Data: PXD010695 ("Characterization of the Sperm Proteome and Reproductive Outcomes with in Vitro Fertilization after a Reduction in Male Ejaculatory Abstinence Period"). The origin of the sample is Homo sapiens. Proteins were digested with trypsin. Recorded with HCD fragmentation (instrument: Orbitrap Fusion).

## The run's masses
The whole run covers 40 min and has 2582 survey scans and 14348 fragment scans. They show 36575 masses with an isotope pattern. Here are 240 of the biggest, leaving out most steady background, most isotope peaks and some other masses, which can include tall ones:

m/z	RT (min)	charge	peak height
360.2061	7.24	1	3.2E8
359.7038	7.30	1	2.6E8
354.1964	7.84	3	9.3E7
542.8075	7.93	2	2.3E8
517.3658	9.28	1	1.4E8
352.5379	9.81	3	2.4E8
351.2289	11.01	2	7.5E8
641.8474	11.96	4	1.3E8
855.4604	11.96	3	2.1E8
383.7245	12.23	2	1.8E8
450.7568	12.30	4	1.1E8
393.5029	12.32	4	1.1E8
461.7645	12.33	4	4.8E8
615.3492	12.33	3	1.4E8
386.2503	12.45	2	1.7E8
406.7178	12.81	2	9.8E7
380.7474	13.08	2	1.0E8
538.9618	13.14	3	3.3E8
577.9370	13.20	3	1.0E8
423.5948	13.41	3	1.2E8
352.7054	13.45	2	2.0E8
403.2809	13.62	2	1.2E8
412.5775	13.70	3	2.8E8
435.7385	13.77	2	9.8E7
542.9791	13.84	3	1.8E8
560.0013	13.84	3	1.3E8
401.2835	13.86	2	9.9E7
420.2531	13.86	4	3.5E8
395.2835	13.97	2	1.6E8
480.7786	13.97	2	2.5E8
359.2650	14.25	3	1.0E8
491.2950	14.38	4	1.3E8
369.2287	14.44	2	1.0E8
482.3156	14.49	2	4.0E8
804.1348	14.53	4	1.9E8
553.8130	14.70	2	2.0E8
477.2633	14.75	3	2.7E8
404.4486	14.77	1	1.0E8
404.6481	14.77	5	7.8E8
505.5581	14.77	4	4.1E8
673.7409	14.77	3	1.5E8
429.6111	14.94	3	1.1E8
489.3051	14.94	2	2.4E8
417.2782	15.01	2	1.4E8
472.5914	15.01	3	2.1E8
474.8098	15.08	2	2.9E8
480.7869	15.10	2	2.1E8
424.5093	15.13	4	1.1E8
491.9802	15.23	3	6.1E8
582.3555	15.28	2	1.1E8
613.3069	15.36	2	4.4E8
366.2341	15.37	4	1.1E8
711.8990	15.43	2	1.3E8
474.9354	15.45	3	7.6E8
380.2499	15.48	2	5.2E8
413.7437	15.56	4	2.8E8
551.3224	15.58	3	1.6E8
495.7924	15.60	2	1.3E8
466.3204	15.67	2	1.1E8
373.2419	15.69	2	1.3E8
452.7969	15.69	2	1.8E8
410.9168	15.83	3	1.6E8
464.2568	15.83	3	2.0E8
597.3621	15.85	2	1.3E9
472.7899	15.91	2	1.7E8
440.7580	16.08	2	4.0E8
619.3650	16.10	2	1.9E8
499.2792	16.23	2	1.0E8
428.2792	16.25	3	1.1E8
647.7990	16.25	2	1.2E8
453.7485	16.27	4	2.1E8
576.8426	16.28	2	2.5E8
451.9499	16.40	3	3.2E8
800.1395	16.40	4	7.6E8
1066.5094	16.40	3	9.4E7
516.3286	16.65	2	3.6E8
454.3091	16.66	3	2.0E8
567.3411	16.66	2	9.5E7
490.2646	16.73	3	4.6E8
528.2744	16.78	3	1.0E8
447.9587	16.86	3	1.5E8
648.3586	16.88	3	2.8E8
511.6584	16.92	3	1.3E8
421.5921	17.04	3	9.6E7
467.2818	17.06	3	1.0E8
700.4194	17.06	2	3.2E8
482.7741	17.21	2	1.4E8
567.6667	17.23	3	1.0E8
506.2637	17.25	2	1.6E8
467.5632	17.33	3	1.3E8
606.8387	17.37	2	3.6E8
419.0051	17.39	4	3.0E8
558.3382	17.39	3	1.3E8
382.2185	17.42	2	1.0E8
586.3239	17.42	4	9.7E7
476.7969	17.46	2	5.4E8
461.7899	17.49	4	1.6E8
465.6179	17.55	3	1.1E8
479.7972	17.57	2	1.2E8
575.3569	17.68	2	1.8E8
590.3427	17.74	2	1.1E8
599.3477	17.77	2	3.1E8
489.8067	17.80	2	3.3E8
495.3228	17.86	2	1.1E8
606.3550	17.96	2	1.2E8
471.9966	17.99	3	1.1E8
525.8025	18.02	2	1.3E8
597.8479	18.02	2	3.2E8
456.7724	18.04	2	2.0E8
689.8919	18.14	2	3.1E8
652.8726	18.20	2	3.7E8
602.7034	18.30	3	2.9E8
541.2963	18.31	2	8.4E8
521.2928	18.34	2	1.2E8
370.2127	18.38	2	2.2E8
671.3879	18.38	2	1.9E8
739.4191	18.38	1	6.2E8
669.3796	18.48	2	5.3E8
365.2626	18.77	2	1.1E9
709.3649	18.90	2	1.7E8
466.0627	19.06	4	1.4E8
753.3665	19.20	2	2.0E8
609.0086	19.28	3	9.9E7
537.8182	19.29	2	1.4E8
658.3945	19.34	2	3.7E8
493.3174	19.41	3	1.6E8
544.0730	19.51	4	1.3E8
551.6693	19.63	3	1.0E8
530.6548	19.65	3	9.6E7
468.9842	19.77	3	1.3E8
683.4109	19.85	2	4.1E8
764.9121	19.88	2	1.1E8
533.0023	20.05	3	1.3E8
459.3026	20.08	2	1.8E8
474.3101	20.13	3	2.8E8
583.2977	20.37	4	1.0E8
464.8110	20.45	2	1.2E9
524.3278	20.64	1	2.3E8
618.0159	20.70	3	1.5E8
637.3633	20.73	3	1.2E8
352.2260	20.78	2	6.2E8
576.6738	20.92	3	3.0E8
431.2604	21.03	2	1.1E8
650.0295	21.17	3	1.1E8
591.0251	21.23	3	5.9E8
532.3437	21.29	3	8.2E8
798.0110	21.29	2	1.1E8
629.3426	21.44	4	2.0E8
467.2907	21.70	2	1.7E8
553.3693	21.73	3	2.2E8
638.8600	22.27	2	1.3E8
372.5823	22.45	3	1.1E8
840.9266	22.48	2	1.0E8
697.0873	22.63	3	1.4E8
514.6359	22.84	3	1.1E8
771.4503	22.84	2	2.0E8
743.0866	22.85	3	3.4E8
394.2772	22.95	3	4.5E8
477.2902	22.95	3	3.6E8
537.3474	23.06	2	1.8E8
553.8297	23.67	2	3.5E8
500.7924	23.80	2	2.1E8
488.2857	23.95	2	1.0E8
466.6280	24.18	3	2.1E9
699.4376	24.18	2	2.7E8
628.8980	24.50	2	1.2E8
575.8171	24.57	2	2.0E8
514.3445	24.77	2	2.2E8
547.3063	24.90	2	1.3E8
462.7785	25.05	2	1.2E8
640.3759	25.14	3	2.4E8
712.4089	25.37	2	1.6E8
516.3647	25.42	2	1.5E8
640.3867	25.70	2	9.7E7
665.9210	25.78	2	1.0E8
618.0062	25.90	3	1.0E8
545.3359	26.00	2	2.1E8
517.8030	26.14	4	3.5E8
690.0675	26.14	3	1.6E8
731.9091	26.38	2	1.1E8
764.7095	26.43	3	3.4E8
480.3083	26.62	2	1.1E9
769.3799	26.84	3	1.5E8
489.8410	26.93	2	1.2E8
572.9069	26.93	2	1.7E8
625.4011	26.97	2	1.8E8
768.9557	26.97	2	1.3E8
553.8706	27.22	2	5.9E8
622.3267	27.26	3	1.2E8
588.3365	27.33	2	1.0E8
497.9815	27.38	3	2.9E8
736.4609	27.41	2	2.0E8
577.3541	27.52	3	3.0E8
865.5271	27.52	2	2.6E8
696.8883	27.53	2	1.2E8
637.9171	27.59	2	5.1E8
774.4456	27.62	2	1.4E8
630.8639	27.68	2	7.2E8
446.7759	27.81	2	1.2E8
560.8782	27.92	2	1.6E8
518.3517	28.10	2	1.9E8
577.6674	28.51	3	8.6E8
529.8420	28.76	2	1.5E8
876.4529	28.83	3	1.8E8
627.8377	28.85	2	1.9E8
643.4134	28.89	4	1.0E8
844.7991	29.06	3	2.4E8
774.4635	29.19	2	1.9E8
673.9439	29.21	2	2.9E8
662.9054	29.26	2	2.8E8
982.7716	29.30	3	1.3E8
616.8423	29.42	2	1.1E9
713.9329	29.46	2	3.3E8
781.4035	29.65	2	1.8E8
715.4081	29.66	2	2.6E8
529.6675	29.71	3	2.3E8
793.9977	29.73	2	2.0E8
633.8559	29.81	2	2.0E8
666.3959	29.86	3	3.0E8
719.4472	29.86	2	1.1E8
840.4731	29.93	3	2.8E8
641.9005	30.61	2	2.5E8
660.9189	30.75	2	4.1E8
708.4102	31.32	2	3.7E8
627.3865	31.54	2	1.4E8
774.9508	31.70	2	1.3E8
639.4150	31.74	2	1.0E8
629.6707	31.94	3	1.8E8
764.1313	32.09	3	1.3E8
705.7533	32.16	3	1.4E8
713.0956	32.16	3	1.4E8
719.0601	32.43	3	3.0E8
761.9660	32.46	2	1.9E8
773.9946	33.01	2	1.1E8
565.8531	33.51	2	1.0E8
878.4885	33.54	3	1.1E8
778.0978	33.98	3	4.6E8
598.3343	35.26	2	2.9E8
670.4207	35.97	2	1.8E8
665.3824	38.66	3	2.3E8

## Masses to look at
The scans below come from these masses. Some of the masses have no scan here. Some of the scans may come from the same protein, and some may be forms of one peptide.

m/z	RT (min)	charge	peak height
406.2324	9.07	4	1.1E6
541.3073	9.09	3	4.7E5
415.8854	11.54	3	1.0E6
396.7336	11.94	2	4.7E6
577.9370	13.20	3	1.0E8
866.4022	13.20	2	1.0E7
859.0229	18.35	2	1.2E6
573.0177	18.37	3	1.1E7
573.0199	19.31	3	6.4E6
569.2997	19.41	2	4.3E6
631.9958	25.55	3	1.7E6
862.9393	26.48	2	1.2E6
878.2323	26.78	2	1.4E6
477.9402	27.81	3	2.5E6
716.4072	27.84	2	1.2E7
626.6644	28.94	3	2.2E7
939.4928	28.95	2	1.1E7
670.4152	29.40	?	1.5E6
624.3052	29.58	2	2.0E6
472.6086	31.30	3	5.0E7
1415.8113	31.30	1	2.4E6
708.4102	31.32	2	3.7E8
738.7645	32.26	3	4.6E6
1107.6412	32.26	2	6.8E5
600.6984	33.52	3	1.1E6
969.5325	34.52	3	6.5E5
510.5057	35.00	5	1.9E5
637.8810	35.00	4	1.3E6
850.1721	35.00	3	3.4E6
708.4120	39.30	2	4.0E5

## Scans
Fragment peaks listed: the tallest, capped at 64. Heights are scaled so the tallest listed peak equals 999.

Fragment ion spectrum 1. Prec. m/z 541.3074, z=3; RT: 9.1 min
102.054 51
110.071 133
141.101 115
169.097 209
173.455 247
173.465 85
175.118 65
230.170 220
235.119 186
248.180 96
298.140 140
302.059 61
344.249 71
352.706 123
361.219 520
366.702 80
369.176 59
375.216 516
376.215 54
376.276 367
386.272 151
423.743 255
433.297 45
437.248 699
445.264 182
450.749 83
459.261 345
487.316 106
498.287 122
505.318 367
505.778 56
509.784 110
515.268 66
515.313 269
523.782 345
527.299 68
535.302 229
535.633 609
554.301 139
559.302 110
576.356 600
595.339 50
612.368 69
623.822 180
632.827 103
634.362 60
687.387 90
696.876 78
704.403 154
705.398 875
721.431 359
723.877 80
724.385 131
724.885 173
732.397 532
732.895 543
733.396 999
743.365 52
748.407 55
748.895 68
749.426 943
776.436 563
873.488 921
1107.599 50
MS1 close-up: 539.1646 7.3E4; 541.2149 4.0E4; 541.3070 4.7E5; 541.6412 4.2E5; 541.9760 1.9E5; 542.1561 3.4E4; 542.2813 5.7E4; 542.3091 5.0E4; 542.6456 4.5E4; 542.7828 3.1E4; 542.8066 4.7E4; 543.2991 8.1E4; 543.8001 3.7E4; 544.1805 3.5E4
Marked peaks:
  376.28 y1
  505.32 y2
  576.36 y3
  705.40 y4
  776.44 y5
  873.49 y6
  437.25 y6 2+
  505.78 y7 2+
  1107.60 y8
  554.30 y8 2+
  386.27 b1
  515.31 b2
  612.37 b3
  749.43 b4
  375.22 b4 2+
  423.74 b5 2+
  459.26 b6 2+
  523.78 b7 2+
  559.30 b8 2+
  623.82 b9 2+
  687.39 y4-H2O
  498.29 b2-NH3
  595.34 b3-NH3
  732.40 b4-NH3
  366.70 b4-NH3 2+
  450.75 b6-NH3 2+
  515.27 b7-NH3 2+
  487.32 a2
  721.43 a4
  535.30 p-H2O 3+
  535.63 p-NH3 3+
  141.10 int PA-CO
  169.10 int PA
  235.12 int PH
  298.14 int PAE
  369.18 int PAEA
  102.05 imm(E)
  110.07 imm(H)
  230.17 tag ion
Interpretation: [TMT6plex]-REPHPAEAEK[TMT6plex], confident, 99%
From: Myelin expression factor 2 (MYEF2, Q9P2K5)

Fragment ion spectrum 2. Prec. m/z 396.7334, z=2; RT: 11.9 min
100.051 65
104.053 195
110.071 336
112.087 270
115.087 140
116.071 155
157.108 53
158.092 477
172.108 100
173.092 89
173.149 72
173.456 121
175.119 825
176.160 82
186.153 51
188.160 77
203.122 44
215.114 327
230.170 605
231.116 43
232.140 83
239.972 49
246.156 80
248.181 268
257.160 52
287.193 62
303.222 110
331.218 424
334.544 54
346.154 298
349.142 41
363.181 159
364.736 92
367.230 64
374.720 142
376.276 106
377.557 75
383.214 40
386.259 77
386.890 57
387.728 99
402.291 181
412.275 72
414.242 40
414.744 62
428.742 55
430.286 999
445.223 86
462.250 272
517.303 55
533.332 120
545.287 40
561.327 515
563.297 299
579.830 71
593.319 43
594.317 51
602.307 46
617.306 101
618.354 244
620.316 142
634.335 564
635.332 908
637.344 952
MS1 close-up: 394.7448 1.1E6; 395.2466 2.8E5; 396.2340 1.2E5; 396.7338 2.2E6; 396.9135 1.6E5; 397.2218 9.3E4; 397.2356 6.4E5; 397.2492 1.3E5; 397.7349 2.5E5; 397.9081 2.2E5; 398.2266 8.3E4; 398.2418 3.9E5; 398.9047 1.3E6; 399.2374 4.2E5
Marked peaks: -
Interpretation: none found

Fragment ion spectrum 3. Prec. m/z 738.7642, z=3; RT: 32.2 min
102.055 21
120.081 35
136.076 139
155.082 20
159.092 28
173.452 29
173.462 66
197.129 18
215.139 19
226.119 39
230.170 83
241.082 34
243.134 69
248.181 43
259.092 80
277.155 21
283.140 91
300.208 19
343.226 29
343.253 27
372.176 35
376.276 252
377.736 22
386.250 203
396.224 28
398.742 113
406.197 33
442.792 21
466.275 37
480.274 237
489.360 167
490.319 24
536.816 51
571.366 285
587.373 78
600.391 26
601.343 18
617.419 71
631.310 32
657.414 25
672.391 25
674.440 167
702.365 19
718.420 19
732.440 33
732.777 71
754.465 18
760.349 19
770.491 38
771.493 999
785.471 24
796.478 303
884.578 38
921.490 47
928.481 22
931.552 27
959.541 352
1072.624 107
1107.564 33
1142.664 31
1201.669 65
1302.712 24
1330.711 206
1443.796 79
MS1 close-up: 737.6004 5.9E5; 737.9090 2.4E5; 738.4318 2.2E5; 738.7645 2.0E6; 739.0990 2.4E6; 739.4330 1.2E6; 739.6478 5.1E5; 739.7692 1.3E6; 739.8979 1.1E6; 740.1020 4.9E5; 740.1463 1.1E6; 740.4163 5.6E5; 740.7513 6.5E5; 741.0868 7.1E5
Marked peaks:
  376.28 y1
  489.36 y2
  617.42 y3
  674.44 y4
  771.49 y5
  386.25 y5 2+
  884.58 y6
  442.79 y6 2+
  1142.66 y8
  343.25 b1
  571.37 b2
  796.48 b4
  398.74 b4 2+
  959.54 b5
  480.27 b5 2+
  1072.62 b6
  536.82 b6 2+
  1201.67 b7
  601.34 b7 2+
  1330.71 b8
  1443.80 b9
  600.39 y3-NH3
  657.41 y4-NH3
  754.47 y5-NH3
  377.74 y5-NH3 2+
  931.55 a5
  1302.71 a8
  155.08 int PG
  215.14 int LE-CO
  226.12 int PQ
  241.08 int EE-H2O
  243.13 int LE
  259.09 int EE
  277.16 int YL
  283.14 int PGQ
  372.18 int LEE
  396.22 int LPGQ
  406.20 int YLE
  631.31 int PQYLE
  760.35 int PQYLEE
  102.06 imm(E)
  136.08 imm(Y)
  230.17 tag ion
Interpretation: [TMT6plex]-LK[Succinyl]PQYLEELPGQLK[TMT6plex], fairly confident, 90%
From: Glutathione S-transferase Mu 3 (GSTM3, P21266)

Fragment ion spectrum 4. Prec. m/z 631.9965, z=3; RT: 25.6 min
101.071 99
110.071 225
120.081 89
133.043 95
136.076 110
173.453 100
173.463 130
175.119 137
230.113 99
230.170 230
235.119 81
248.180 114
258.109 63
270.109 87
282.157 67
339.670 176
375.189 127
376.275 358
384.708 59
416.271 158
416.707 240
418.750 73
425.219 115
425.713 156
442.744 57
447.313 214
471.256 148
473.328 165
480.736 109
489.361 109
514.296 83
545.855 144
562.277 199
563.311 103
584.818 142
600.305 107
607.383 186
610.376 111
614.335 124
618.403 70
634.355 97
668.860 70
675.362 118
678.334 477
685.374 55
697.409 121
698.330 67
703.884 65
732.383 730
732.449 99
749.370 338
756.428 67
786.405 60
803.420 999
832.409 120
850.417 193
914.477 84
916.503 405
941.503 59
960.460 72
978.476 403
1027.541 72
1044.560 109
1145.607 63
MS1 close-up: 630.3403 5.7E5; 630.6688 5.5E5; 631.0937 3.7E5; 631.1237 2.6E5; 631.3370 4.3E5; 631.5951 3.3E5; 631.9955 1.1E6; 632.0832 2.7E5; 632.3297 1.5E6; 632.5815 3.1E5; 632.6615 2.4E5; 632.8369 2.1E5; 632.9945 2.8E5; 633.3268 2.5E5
Marked peaks:
  175.12 y1
  562.28 y4
  675.36 y5
  732.38 y6
  803.42 y7
  916.50 y8
  1044.56 y9
  1145.61 y10
  416.27 b2
  563.31 b3
  678.33 b4
  749.37 b5
  850.42 b6
  978.48 b7
  1027.54 y9-NH3
  614.34 b4-CH4SO
  685.37 b5-CH4SO
  832.41 b6-H2O
  914.48 b7-CH4SO
  960.46 b7-H2O
  230.11 int TQ
  101.07 imm(Q)
  133.04 imm(C(cam))
  230.17 tag ion
Interpretation: [TMT6plex]-SVM[Oxidation]DATQIAGLNC[Carbamidomethyl]LR, confident, 99%
From: Heat shock 70 kDa protein 4 (HSPA4, P34932)

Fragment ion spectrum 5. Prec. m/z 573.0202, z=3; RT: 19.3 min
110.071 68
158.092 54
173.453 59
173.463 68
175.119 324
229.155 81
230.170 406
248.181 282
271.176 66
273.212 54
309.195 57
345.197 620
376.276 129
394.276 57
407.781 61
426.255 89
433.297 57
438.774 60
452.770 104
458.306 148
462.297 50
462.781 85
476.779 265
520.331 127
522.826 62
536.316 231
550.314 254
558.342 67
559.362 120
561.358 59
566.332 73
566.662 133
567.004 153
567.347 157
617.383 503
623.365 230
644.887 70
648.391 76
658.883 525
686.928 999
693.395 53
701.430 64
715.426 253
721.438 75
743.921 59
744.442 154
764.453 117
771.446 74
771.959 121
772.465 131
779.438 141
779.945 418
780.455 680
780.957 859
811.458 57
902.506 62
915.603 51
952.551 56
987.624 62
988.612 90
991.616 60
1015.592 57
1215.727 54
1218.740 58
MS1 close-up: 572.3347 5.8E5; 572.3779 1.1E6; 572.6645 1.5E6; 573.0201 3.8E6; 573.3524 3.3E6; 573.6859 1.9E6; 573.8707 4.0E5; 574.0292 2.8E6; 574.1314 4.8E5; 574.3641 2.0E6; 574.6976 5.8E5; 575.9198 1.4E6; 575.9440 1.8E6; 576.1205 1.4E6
Marked peaks:
  175.12 y1
  902.51 y8
  1015.59 y9
  686.93 y10 2+
  345.20 b1
  522.83 b5 2+
  623.37 b7 2+
  658.88 b8 2+
  715.43 b9 2+
  158.09 y1-NH3
  271.18 y2-NH3
  567.35 p-NH3 3+
  230.17 tag ion
Interpretation: [TMT6plex]-N[Deamidated]K[TMT6plex]ITQSNAILR, confident, 98%
From: Glutathione S-transferase Mu 3 (GSTM3, P21266)

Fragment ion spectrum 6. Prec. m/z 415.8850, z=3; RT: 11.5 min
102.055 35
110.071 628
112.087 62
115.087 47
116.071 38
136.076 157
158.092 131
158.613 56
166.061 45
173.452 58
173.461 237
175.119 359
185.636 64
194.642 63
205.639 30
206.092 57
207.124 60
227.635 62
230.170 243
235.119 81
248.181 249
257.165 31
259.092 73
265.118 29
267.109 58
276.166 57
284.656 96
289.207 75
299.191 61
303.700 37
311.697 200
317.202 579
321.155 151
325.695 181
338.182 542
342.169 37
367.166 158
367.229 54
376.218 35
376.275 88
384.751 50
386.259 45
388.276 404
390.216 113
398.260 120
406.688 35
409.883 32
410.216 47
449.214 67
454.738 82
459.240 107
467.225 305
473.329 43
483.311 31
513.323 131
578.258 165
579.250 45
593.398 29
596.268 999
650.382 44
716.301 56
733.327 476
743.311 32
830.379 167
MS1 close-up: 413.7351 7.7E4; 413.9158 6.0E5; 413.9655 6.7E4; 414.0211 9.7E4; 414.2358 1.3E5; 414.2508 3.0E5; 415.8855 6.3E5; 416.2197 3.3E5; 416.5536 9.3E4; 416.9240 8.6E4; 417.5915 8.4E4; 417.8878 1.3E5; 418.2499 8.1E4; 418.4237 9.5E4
Marked peaks:
  175.12 y1
  338.18 y2
  467.23 y3
  596.27 y4
  733.33 y5
  367.17 y5 2+
  830.38 y6
  317.20 b1
  513.32 b3
  650.38 b4
  325.70 b4 2+
  390.22 b5 2+
  454.74 b6 2+
  158.09 y1-NH3
  321.16 y2-NH3
  449.21 y3-H2O
  578.26 y4-H2O
  716.30 y5-NH3
  406.69 y6-H2O 2+
  398.26 b2-H2O
  289.21 a1
  388.28 a2
  409.88 p-H2O 3+
  207.12 int PH-CO
  235.12 int PH
  259.09 int EE
  267.11 int HE
  102.06 imm(E)
  110.07 imm(H)
  112.09 imm(R-NH3)
  136.08 imm(Y)
  230.17 tag ion
  410.22 p-H2O 3+ 13C
Interpretation: [TMT6plex]-SVPHEEYR, confident, 99%
From: Myelin expression factor 2 (MYEF2, Q9P2K5)

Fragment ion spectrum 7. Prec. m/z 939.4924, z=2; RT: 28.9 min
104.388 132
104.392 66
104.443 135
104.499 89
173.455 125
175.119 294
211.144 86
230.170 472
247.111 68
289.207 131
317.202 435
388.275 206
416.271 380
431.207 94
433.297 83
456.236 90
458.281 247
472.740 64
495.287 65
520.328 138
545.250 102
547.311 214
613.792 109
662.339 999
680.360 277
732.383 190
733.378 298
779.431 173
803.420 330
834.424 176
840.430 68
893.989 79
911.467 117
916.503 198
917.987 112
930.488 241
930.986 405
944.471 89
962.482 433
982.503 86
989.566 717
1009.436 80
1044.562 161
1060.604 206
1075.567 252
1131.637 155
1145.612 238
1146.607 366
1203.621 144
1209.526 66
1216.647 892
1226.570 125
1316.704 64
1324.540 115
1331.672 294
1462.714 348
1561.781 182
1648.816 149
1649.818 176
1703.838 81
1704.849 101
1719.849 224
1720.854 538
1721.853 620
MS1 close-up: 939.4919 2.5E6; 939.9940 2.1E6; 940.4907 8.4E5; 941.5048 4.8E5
Against scan 4, this peptide measures about 16.00 Da lighter. Shared peaks include that scan's b2, y1, y6, y7, y8, y9 and y10. Moved by the same mass: scan 4's b3 to 547.31, b4 to 662.34, b5 to 733.38, b6 to 834.42, b7 to 962.48.
Marked peaks:
  175.12 y1
  732.38 y6
  803.42 y7
  916.50 y8
  1044.56 y9
  1145.61 y10
  1216.65 y11
  1331.67 y12
  1462.71 y13
  1561.78 y14
  317.20 b1
  416.27 b2
  547.31 b3
  662.34 b4
  733.38 b5
  834.42 b6
  962.48 b7
  1075.57 b8
  1146.61 b9
  1203.62 b10
  1316.70 b11
  431.21 y3-NH3
  545.25 y4-NH3
  944.47 b7-H2O
  289.21 a1
  388.28 a2
  930.49 p-H2O 2+
  930.99 p-NH3 2+
  230.17 tag ion
Interpretation: [TMT6plex]-SVMDATQIAGLNC[Carbamidomethyl]LR, confident, 99%
From: Heat shock 70 kDa protein 4 (HSPA4, P34932)

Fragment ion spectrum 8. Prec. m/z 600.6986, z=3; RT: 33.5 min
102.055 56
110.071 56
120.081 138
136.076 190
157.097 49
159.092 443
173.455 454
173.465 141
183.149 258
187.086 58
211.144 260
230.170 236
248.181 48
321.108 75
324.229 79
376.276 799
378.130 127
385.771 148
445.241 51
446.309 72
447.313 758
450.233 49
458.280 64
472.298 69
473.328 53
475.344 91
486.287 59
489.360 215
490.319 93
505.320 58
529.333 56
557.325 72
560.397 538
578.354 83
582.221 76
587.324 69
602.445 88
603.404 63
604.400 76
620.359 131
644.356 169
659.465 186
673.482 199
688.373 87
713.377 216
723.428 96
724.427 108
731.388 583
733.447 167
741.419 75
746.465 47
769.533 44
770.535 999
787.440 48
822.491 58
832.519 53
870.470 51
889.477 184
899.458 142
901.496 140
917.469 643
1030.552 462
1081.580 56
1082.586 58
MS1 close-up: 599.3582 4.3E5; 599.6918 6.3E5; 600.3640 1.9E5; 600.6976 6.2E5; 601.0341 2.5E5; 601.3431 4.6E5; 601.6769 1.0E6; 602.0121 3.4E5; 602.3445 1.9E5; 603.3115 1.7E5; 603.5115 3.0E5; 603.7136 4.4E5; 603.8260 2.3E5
Marked peaks:
  376.28 y1
  447.31 y2
  560.40 y3
  673.48 y4
  770.54 y5
  385.77 y5 2+
  486.29 b2
  557.33 b3
  644.36 b4
  731.39 b5
  917.47 b6
  1030.55 b7
  713.38 b5-H2O
  899.46 b6-H2O
  529.33 a3
  889.48 a6
  183.15 int LP-CO
  211.14 int LP
  324.23 int LPL
  159.09 imm(W)
  230.17 tag ion
Interpretation: [TMT6plex]-QQASSWLPLLAK[TMT6plex], confident, 99%
From: Secreted frizzled-related protein 5 (SFRP5, Q5T4F7)
Likely co-fragmented peptide: [TMT6plex]-GGLYIVTEYMAK[TMT6plex] (3+), giving y3 578.35, b4 620.36, b5 733.45, y4 741.42

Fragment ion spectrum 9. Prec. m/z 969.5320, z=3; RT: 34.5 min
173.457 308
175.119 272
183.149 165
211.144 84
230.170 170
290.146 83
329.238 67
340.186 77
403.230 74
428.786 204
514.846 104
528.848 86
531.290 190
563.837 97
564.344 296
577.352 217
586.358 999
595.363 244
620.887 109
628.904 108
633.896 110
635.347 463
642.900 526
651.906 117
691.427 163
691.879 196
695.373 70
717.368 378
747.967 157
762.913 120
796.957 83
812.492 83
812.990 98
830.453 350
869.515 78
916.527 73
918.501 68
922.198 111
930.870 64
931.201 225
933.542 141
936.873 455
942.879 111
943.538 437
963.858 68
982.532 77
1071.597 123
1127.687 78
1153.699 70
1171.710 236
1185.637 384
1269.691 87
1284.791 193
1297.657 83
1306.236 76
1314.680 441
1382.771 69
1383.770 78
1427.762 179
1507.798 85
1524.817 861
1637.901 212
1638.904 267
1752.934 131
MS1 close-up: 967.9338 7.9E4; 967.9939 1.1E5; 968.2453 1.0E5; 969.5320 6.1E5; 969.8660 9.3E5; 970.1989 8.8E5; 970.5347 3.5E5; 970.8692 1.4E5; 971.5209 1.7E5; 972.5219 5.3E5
Marked peaks:
  175.12 y1
  290.15 y2
  403.23 y3
  531.29 y4
  717.37 y5
  830.45 y6
  943.54 y7
  1071.60 y8
  1185.64 y9
  1314.68 y10
  1427.76 y11
  1524.82 y12
  762.91 y12 2+
  1637.90 y13
  1752.93 y14
  329.24 b1
  1269.69 b7
  635.35 b7 2+
  1382.77 b8
  796.96 b10 2+
  918.50 b12 2+
  982.53 b13 2+
  1297.66 y10-NH3
  1507.80 y12-NH3
  428.79 b4-H3PO4 2+
  528.85 b6-H3PO4 2+
  1171.71 b7-H3PO4
  586.36 b7-H3PO4 2+
  1284.79 b8-H3PO4
  642.90 b8-H3PO4 2+
  691.43 b9-H3PO4 2+
  747.97 b10-H3PO4 2+
  812.49 b11-H3PO4 2+
  869.52 b12-H3PO4 2+
  933.54 b13-H3PO4 2+
  936.87 p-H3PO4 3+
  963.86 p-NH3 3+
  183.15 int LP-CO
  211.14 int LP
  340.19 int PIE
  695.37 int PIENQL
  230.17 tag ion
  812.99 b11-H3PO4 2+ 13C
  1383.77 b8 13C
  1638.90 y13 13C
Interpretation: [TMT6plex]-VK[TMT6plex]TS[Phospho]TVDLPIENQLLWQIDR, leaning, 75%; or [TMT6plex]-VK[TMT6plex]T[Phospho]STVDLPIENQLLWQIDR, doubtful, 20%
Too few site-determining ions to place the modification firmly.
From: Heat shock 70 kDa protein 4 (HSPA4, P34932)

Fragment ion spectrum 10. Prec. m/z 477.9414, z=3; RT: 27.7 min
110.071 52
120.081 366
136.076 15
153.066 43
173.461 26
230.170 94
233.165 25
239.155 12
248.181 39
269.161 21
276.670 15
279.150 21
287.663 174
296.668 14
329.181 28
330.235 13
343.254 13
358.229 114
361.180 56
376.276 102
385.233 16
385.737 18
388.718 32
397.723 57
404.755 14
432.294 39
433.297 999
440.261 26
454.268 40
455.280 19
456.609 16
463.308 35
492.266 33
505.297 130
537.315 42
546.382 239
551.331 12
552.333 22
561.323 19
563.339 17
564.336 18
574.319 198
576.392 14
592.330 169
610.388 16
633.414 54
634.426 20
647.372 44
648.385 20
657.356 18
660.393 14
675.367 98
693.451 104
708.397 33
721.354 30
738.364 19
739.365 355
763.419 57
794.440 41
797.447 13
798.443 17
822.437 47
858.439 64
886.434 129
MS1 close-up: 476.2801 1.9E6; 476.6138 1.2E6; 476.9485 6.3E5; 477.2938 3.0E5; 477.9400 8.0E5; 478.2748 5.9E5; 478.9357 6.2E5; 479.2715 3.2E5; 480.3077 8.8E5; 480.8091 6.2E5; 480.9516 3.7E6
Marked peaks:
  376.28 y1
  433.30 y2
  546.38 y3
  693.45 y4
  358.23 b1
  505.30 b2
  592.33 b3
  739.37 b4
  886.43 b5
  574.32 b3-H2O
  675.37 b4-CH4SO
  721.35 b4-H2O
  822.44 b5-CH4SO
  330.24 a1
  564.34 a3
  858.44 a5
  456.61 p-CH4SO 3+
  120.08 imm(F)
  230.17 tag ion
Interpretation: [TMT6plex]-QFSM[Oxidation]FLGK[TMT6plex], confident, 99%
From: Glutathione S-transferase Mu 3 (GSTM3, P21266)

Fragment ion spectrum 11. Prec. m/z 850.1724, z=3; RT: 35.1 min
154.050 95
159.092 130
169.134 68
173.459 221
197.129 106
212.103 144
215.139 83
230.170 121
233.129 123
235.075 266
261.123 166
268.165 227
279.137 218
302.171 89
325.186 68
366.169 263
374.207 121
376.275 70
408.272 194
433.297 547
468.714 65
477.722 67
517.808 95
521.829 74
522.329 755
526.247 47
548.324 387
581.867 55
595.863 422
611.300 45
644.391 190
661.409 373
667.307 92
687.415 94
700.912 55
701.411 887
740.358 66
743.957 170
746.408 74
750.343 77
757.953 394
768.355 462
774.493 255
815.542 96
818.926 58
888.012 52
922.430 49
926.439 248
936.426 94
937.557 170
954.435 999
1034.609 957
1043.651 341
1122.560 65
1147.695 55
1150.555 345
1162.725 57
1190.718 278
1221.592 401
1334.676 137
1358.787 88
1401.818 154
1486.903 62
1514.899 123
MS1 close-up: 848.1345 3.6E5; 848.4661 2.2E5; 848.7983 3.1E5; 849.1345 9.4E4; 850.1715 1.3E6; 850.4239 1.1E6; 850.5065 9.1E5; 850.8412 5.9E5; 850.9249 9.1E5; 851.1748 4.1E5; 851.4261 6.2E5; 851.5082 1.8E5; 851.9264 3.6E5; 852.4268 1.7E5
Marked peaks:
  376.28 y1
  433.30 y2
  548.32 y3
  661.41 y4
  774.49 y5
  937.56 y6
  1034.61 y7
  517.81 y7 2+
  1147.70 y8
  1358.79 y10
  815.54 b3
  408.27 b3 2+
  1043.65 b5
  522.33 b5 2+
  1190.72 b6
  595.86 b6 2+
  644.39 b7 2+
  1401.82 b8
  701.41 b8 2+
  1514.90 b9
  757.95 b9 2+
  888.01 b11 2+
  1162.73 a6
  1486.90 a9
  212.10 int PN
  233.13 int PY-CO
  261.12 int PY
  325.19 int PNL
  374.21 int LPY
  230.17 tag ion
Interpretation: [TMT6plex]-K[TMT6plex]LDLDFPNLPYLLDGK[TMT6plex], confident, 99%
From: Glutathione S-transferase Mu 3 (GSTM3, P21266)

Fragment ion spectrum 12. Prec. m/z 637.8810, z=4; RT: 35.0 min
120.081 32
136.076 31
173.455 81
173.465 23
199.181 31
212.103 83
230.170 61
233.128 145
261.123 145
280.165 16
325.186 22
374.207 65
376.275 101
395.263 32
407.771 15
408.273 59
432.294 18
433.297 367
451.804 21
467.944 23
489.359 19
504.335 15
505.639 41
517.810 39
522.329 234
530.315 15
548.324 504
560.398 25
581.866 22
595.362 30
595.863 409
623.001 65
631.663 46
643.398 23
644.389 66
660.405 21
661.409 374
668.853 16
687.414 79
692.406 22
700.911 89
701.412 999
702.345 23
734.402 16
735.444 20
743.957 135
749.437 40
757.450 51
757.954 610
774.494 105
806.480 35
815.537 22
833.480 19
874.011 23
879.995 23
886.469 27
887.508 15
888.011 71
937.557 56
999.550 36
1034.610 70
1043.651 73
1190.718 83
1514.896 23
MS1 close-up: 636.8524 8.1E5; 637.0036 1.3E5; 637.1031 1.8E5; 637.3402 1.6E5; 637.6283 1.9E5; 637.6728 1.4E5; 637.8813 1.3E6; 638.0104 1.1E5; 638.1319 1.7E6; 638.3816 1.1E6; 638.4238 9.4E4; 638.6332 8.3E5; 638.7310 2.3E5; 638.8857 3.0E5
The same neutral mass as scan 11, at another charge and at about the same time. The peaks in common include scan 11's y1, y2, y3, y4, y5, y6, y7 and y7 2+.
Marked peaks:
  376.28 y1
  433.30 y2
  548.32 y3
  661.41 y4
  774.49 y5
  937.56 y6
  1034.61 y7
  517.81 y7 2+
  815.54 b3
  408.27 b3 2+
  1043.65 b5
  522.33 b5 2+
  1190.72 b6
  595.86 b6 2+
  644.39 b7 2+
  701.41 b8 2+
  1514.90 b9
  757.95 b9 2+
  806.48 b10 2+
  888.01 b11 2+
  530.32 y3-H2O
  643.40 y4-H2O
  692.41 b8-H2O 2+
  749.44 b9-NH3 2+
  212.10 int PN
  233.13 int PY-CO
  261.12 int PY
  325.19 int PNL
  374.21 int LPY
  120.08 imm(F)
  136.08 imm(Y)
  230.17 tag ion
Interpretation: [TMT6plex]-K[TMT6plex]LDLDFPNLPYLLDGK[TMT6plex], confident, 99%
From: Glutathione S-transferase Mu 3 (GSTM3, P21266)

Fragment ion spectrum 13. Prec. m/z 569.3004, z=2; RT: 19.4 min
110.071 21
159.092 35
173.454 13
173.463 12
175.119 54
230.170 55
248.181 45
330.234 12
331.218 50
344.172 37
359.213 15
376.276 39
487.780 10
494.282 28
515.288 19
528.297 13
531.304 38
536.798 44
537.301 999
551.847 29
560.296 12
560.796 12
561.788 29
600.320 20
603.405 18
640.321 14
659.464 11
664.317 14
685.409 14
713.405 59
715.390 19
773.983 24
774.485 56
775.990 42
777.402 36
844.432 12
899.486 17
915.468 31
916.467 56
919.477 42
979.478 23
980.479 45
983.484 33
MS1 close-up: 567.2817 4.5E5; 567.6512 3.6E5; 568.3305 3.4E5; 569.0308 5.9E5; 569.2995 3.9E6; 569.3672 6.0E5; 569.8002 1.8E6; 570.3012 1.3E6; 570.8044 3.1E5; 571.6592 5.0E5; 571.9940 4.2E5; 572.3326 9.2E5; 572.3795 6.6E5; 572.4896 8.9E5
Marked peaks:
  175.12 y1
  531.30 y4
  359.21 b1
  664.32 b4
  777.40 b5
  344.17 y2-NH3
  715.39 y6-CH4SO
  600.32 b4-CH4SO
  713.41 b5-CH4SO
  899.49 b6-CH4SO
  331.22 a1
  537.30 p-CH4SO 2+
  560.30 p-H2O 2+
  159.09 imm(W)
  230.17 tag ion
  560.80 p-H2O 2+ 13C
Interpretation: [TMT6plex]-EM[Oxidation]TGIWR, tentative, 45%; or [TMT6plex]-EM[Oxidation]TGLWR, tentative, 45%
Leucine and isoleucine cannot be told apart here.
From: Chloride intracellular channel protein 4 (CLIC4, Q9Y696) (or a close relative)

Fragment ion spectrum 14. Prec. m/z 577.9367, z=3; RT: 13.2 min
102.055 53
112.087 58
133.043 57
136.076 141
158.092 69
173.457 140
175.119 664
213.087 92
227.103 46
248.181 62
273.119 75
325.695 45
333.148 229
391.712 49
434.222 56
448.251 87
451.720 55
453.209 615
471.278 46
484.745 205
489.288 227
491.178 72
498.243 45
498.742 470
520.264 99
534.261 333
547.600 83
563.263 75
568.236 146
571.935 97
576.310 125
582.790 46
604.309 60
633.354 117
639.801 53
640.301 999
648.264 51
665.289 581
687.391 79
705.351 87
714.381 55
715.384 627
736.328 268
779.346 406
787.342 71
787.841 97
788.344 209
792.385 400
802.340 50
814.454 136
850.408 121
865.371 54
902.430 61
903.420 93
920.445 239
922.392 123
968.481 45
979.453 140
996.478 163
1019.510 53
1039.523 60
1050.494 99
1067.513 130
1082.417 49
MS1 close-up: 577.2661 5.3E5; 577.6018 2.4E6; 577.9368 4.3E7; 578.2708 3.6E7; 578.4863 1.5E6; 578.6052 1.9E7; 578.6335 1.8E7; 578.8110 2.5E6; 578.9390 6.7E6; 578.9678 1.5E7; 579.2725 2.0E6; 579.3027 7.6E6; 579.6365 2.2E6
Marked peaks:
  175.12 y1
  453.21 y3
  568.24 y4
  665.29 y5
  333.15 y5 2+
  736.33 y6
  865.37 y7
  922.39 y8
  1082.42 y9
  325.70 b3 2+
  434.22 b5 2+
  996.48 b6
  498.74 b6 2+
  1067.51 b7
  534.26 b7 2+
  582.79 b8 2+
  640.30 b9 2+
  779.35 b11 2+
  158.09 y1-NH3
  273.12 y2-NH3
  648.26 y5-NH3
  633.35 b3-NH3
  850.41 b5-NH3
  979.45 b6-NH3
  1050.49 b7-NH3
  968.48 a6
  1039.52 a7
  571.94 p-H2O 3+
  213.09 int PD
  491.18 int PDYD
  102.06 imm(E)
  112.09 imm(R-NH3)
  133.04 imm(C(cam))
  136.08 imm(Y)
Interpretation: [TMT6plex]-RYTC[Carbamidomethyl]GEAPDYDR, confident, 99%
From: Glutathione S-transferase Mu 3 (GSTM3, P21266)
Likely co-fragmented peptide: [TMT6plex]-ASTPEVQSEQSSVR (3+), giving y4 448.25, b3 489.29, y5 576.31, y6 705.35, b5 715.38, y7 792.39, b6 814.45, y8 920.45, y9 1019.51

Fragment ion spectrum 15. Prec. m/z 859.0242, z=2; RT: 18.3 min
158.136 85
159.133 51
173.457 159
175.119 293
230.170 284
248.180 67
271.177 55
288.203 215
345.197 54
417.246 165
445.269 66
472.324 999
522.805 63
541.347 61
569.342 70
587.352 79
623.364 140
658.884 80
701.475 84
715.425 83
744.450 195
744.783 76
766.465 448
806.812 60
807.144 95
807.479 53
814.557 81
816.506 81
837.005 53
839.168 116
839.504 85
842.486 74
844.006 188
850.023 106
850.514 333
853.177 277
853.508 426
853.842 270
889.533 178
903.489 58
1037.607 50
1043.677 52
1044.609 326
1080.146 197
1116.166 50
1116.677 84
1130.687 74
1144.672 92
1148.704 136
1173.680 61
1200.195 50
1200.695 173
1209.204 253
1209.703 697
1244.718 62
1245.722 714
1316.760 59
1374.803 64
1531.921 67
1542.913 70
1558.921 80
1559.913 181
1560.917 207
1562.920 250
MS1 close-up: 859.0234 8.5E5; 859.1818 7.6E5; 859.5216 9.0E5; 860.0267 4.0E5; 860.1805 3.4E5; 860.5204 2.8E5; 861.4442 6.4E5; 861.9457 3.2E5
The same neutral mass as scan 5, in a different charge state. A modification may sit on another residue here, which would move the fragments between the two sites. Recurring here: that scan's b7 2+, b8 2+, b9 2+ and y1.
Marked peaks:
  175.12 y1
  288.20 y2
  472.32 y4
  587.35 y5
  903.49 y8
  701.48 b2
  814.56 b3
  1130.69 b6
  1245.72 b7
  623.36 b7 2+
  1316.76 b8
  658.88 b8 2+
  715.43 b9 2+
  271.18 y2-NH3
  850.02 p-H2O 2+
  850.51 p-NH3 2+
  230.17 tag ion
Interpretation: [TMT6plex]-NK[TMT6plex]ITQSN[Deamidated]AILR, confident, 99%
From: Glutathione S-transferase Mu 3 (GSTM3, P21266)

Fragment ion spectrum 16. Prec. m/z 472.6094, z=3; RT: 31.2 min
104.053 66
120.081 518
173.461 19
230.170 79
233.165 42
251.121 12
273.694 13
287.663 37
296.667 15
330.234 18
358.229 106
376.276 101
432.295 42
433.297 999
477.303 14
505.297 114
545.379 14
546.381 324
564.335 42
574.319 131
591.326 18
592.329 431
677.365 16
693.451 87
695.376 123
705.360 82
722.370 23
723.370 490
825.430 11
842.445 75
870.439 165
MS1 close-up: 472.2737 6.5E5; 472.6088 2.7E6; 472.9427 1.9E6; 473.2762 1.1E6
Against scan 10, this peptide measures about 16.00 Da lighter. The peaks in common include scan 10's b1, b2, b3, y1, y2, y3 and y4. Shifted by that mass: scan 10's b4 to 723.37, b5 to 870.44.
Marked peaks:
  376.28 y1
  433.30 y2
  546.38 y3
  273.69 y3 2+
  693.45 y4
  358.23 b1
  505.30 b2
  592.33 b3
  723.37 b4
  870.44 b5
  574.32 b3-H2O
  705.36 b4-H2O
  330.23 a1
  477.30 a2
  564.34 a3
  695.38 a4
  842.45 a5
  104.05 imm(M)
  120.08 imm(F)
  230.17 tag ion
Interpretation: [TMT6plex]-QFSMFLGK[TMT6plex], confident, 99%
From: Glutathione S-transferase Mu 3 (GSTM3, P21266)

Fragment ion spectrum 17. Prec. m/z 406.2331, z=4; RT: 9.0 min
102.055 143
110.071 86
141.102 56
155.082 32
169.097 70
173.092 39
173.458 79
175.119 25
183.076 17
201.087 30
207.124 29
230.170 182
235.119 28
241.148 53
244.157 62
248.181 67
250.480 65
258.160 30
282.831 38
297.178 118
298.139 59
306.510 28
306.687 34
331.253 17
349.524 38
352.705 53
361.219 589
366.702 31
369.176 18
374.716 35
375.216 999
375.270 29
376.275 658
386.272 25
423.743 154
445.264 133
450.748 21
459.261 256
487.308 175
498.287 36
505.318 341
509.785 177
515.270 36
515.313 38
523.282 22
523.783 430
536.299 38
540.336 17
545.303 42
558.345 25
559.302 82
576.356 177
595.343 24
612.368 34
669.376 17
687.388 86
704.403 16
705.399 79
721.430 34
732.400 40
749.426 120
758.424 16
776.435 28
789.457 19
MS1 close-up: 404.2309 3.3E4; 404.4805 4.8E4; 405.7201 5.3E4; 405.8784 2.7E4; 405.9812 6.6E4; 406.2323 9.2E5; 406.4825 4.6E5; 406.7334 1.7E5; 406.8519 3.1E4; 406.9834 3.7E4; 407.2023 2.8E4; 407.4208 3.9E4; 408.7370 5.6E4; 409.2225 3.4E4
Same neutral mass as scan 1, in a different charge state and at about the same time. Shared peaks include scan 1's b6 2+, b7 2+, b8 2+, y1, y2, y3, y4 and y5.
Marked peaks:
  376.28 y1
  505.32 y2
  576.36 y3
  705.40 y4
  776.44 y5
  386.27 b1
  515.31 b2
  258.16 b2 2+
  612.37 b3
  306.69 b3 2+
  749.43 b4
  375.22 b4 2+
  250.48 b4 3+
  423.74 b5 2+
  282.83 b5 3+
  459.26 b6 2+
  306.51 b6 3+
  523.78 b7 2+
  349.52 b7 3+
  559.30 b8 2+
  487.31 y2-H2O
  244.16 y2-H2O 2+
  558.35 y3-H2O
  687.39 y4-H2O
  758.42 y5-H2O
  545.30 y8-H2O 2+
  498.29 b2-NH3
  595.34 b3-NH3
  732.40 b4-NH3
  366.70 b4-NH3 2+
  450.75 b6-NH3 2+
  515.27 b7-NH3 2+
  721.43 a4
  141.10 int PA-CO
  169.10 int PA
  173.09 int AE-CO
  183.08 int AE-H2O
  201.09 int AE
  207.12 int PH-CO
  235.12 int PH
  298.14 int PAE
  369.18 int PAEA
  102.06 imm(E)
  110.07 imm(H)
  230.17 tag ion
Interpretation: [TMT6plex]-REPHPAEAEK[TMT6plex], confident, 99%
From: Myelin expression factor 2 (MYEF2, Q9P2K5)

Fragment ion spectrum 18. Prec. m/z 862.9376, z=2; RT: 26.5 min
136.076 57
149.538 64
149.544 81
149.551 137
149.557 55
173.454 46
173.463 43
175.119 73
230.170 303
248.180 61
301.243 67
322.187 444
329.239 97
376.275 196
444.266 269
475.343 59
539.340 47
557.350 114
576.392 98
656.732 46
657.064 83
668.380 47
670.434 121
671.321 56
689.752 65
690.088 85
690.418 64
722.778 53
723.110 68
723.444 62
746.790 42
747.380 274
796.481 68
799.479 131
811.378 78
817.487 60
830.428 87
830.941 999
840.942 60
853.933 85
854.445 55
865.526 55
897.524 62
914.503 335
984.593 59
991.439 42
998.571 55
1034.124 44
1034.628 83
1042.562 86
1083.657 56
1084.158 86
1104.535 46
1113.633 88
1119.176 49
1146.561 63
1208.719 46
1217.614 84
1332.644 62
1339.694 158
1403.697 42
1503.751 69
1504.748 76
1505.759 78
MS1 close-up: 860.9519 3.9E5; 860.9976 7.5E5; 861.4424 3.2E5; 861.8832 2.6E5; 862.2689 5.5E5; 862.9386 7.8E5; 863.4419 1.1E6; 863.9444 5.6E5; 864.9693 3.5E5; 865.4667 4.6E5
Marked peaks:
  175.12 y1
  322.19 y2
  811.38 y6
  329.24 b1
  444.27 b2
  557.35 b3
  670.43 b4
  799.48 b5
  914.50 b6
  1042.56 b7
  1403.70 b10
  747.38 y6-CH4SO
  1104.54 y9-CH4SO
  1217.61 y10-CH4SO
  1332.64 y11-CH4SO
  539.34 b3-H2O
  1339.69 b10-CH4SO
  301.24 a1
  830.94 p-CH4SO 2+
  853.93 p-H2O 2+
  230.17 tag ion
Interpretation: [TMT6plex]-VDIIEN[Deamidated]QVM[Oxidation]DFR, confident, 99%
From: Glutathione S-transferase Mu 3 (GSTM3, P21266)

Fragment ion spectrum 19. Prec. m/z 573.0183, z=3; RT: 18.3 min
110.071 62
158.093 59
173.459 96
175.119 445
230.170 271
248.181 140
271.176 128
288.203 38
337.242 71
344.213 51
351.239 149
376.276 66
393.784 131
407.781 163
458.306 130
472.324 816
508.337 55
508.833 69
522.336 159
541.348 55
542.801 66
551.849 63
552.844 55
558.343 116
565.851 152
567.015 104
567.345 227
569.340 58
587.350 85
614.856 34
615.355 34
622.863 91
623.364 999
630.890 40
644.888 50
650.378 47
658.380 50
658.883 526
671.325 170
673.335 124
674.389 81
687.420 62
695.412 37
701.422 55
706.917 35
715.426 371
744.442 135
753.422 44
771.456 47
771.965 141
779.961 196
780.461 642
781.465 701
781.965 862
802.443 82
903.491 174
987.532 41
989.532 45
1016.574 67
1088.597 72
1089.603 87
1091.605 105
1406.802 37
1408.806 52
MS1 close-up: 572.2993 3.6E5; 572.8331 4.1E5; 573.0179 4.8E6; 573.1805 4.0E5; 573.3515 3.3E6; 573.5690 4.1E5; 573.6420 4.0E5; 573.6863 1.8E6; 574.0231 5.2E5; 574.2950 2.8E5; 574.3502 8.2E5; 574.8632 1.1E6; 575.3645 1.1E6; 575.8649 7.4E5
Same neutral mass as scan 15, in a different charge state and at about the same time. Shared peaks include that scan's b7 2+, b8 2+, b9 2+, y1, y2, y4, y5 and y8.
Marked peaks:
  175.12 y1
  288.20 y2
  472.32 y4
  587.35 y5
  674.39 y6
  802.44 y7
  903.49 y8
  1016.57 y9
  687.42 y10 2+
  344.21 b1
  351.24 b2 2+
  407.78 b3 2+
  458.31 b4 2+
  522.34 b5 2+
  565.85 b6 2+
  623.36 b7 2+
  658.88 b8 2+
  715.43 b9 2+
  771.97 b10 2+
  158.09 y1-NH3
  271.18 y2-NH3
  614.86 b7-NH3 2+
  706.92 b9-NH3 2+
  567.02 p-H2O 3+
  567.35 p-NH3 3+
  230.17 tag ion
  615.36 b7-NH3 2+ 13C
Interpretation: [TMT6plex]-NK[TMT6plex]ITQSN[Deamidated]AILR, confident, 99%
From: Glutathione S-transferase Mu 3 (GSTM3, P21266)

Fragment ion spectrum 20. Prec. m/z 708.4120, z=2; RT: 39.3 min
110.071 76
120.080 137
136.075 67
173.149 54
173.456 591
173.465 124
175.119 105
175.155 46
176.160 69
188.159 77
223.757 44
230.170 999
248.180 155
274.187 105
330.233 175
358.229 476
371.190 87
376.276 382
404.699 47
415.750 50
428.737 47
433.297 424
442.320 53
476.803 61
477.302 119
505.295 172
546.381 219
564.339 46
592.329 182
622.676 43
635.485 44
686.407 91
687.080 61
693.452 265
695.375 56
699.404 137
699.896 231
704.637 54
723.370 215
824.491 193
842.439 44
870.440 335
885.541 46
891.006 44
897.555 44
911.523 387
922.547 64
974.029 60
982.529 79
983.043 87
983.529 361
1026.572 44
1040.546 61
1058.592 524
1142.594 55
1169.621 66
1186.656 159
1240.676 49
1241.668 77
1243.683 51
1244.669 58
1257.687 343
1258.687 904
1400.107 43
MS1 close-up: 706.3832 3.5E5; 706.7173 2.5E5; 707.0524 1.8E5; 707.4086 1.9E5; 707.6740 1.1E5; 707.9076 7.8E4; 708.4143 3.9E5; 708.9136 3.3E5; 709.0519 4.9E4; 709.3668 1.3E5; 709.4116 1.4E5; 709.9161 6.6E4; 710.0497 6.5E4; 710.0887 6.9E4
The same neutral mass as scan 16, in a different charge state, but 8 min later. Shared peaks include scan 16's b2, b3, b4, b5, y1, y2, y3 and y4.
Marked peaks:
  376.28 y1
  433.30 y2
  546.38 y3
  693.45 y4
  824.49 y5
  911.52 y6
  1058.59 y7
  358.23 b1
  505.30 b2
  592.33 b3
  723.37 b4
  870.44 b5
  983.53 b6
  1040.55 b7
  330.23 a1
  477.30 a2
  564.34 a3
  695.38 a4
  842.44 a5
  699.40 p-H2O 2+
  699.90 p-NH3 2+
  120.08 imm(F)
  230.17 tag ion
Interpretation: [TMT6plex]-QFSMFLGK[TMT6plex], confident, 99%
From: Glutathione S-transferase Mu 3 (GSTM3, P21266)

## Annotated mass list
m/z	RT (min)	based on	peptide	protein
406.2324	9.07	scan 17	[TMT6plex]-REPHPAEAEK[TMT6plex]	MYEF2
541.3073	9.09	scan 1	[TMT6plex]-REPHPAEAEK[TMT6plex]	MYEF2
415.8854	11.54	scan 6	[TMT6plex]-SVPHEEYR	MYEF2
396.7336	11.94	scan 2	unlabelled	-
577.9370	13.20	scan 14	[TMT6plex]-RYTC[Carbamidomethyl]GEAPDYDR	GSTM3
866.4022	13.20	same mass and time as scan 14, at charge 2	[TMT6plex]-RYTC[Carbamidomethyl]GEAPDYDR	GSTM3
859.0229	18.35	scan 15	[TMT6plex]-NK[TMT6plex]ITQSN[Deamidated]AILR	GSTM3
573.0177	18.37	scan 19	[TMT6plex]-NK[TMT6plex]ITQSN[Deamidated]AILR	GSTM3
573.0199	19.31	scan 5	[TMT6plex]-N[Deamidated]K[TMT6plex]ITQSNAILR	GSTM3
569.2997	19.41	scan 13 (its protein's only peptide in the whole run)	[TMT6plex]-EM[Oxidation]TGIWR (I or L uncertain)	CLIC4 (or a close relative) (rests on one peptide)
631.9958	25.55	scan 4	[TMT6plex]-SVM[Oxidation]DATQIAGLNC[Carbamidomethyl]LR	HSPA4
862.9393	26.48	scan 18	[TMT6plex]-VDIIEN[Deamidated]QVM[Oxidation]DFR	GSTM3
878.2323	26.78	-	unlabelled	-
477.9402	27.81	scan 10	[TMT6plex]-QFSM[Oxidation]FLGK[TMT6plex]	GSTM3
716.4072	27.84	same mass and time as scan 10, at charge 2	[TMT6plex]-QFSM[Oxidation]FLGK[TMT6plex]	GSTM3
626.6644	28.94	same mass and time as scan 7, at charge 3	[TMT6plex]-SVMDATQIAGLNC[Carbamidomethyl]LR	HSPA4
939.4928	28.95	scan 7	[TMT6plex]-SVMDATQIAGLNC[Carbamidomethyl]LR	HSPA4
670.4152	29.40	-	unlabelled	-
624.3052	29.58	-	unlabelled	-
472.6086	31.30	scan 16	[TMT6plex]-QFSMFLGK[TMT6plex]	GSTM3
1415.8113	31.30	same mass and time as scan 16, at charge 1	[TMT6plex]-QFSMFLGK[TMT6plex]	GSTM3
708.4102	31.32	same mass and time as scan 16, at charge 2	[TMT6plex]-QFSMFLGK[TMT6plex]	GSTM3
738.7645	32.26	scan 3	[TMT6plex]-LK[Succinyl]PQYLEELPGQLK[TMT6plex]	GSTM3
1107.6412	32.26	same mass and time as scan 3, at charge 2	[TMT6plex]-LK[Succinyl]PQYLEELPGQLK[TMT6plex]	GSTM3
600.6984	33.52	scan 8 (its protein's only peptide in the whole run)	[TMT6plex]-QQASSWLPLLAK[TMT6plex]	SFRP5 (rests on one peptide)
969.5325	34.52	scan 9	[TMT6plex]-VK[TMT6plex]TS[Phospho]TVDLPIENQLLWQIDR (site uncertain)	HSPA4
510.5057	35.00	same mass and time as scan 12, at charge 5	[TMT6plex]-K[TMT6plex]LDLDFPNLPYLLDGK[TMT6plex]	GSTM3
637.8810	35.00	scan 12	[TMT6plex]-K[TMT6plex]LDLDFPNLPYLLDGK[TMT6plex]	GSTM3
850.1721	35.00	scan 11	[TMT6plex]-K[TMT6plex]LDLDFPNLPYLLDGK[TMT6plex]	GSTM3
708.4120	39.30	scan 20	[TMT6plex]-QFSMFLGK[TMT6plex]	GSTM3

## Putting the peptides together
- Scans 1, 6 and 17: 2 peptides of Myelin expression factor 2 (MYEF2, Q9P2K5). These scans cover residues 31-40 and 311-318 of its 600 residues.
- Scans 3, 5, 10, 11, 12, 14, 15, 16, 18, 19 and 20: 6 peptides of Glutathione S-transferase Mu 3 (GSTM3, P21266). These scans cover residues 36-47, 56-82, 101-112 and 127-148 of its 225 residues.
- Scans 4, 7 and 9: 2 peptides of Heat shock 70 kDa protein 4 (HSPA4, P34932). These scans cover residues 155-169 and 572-591 of its 840 residues.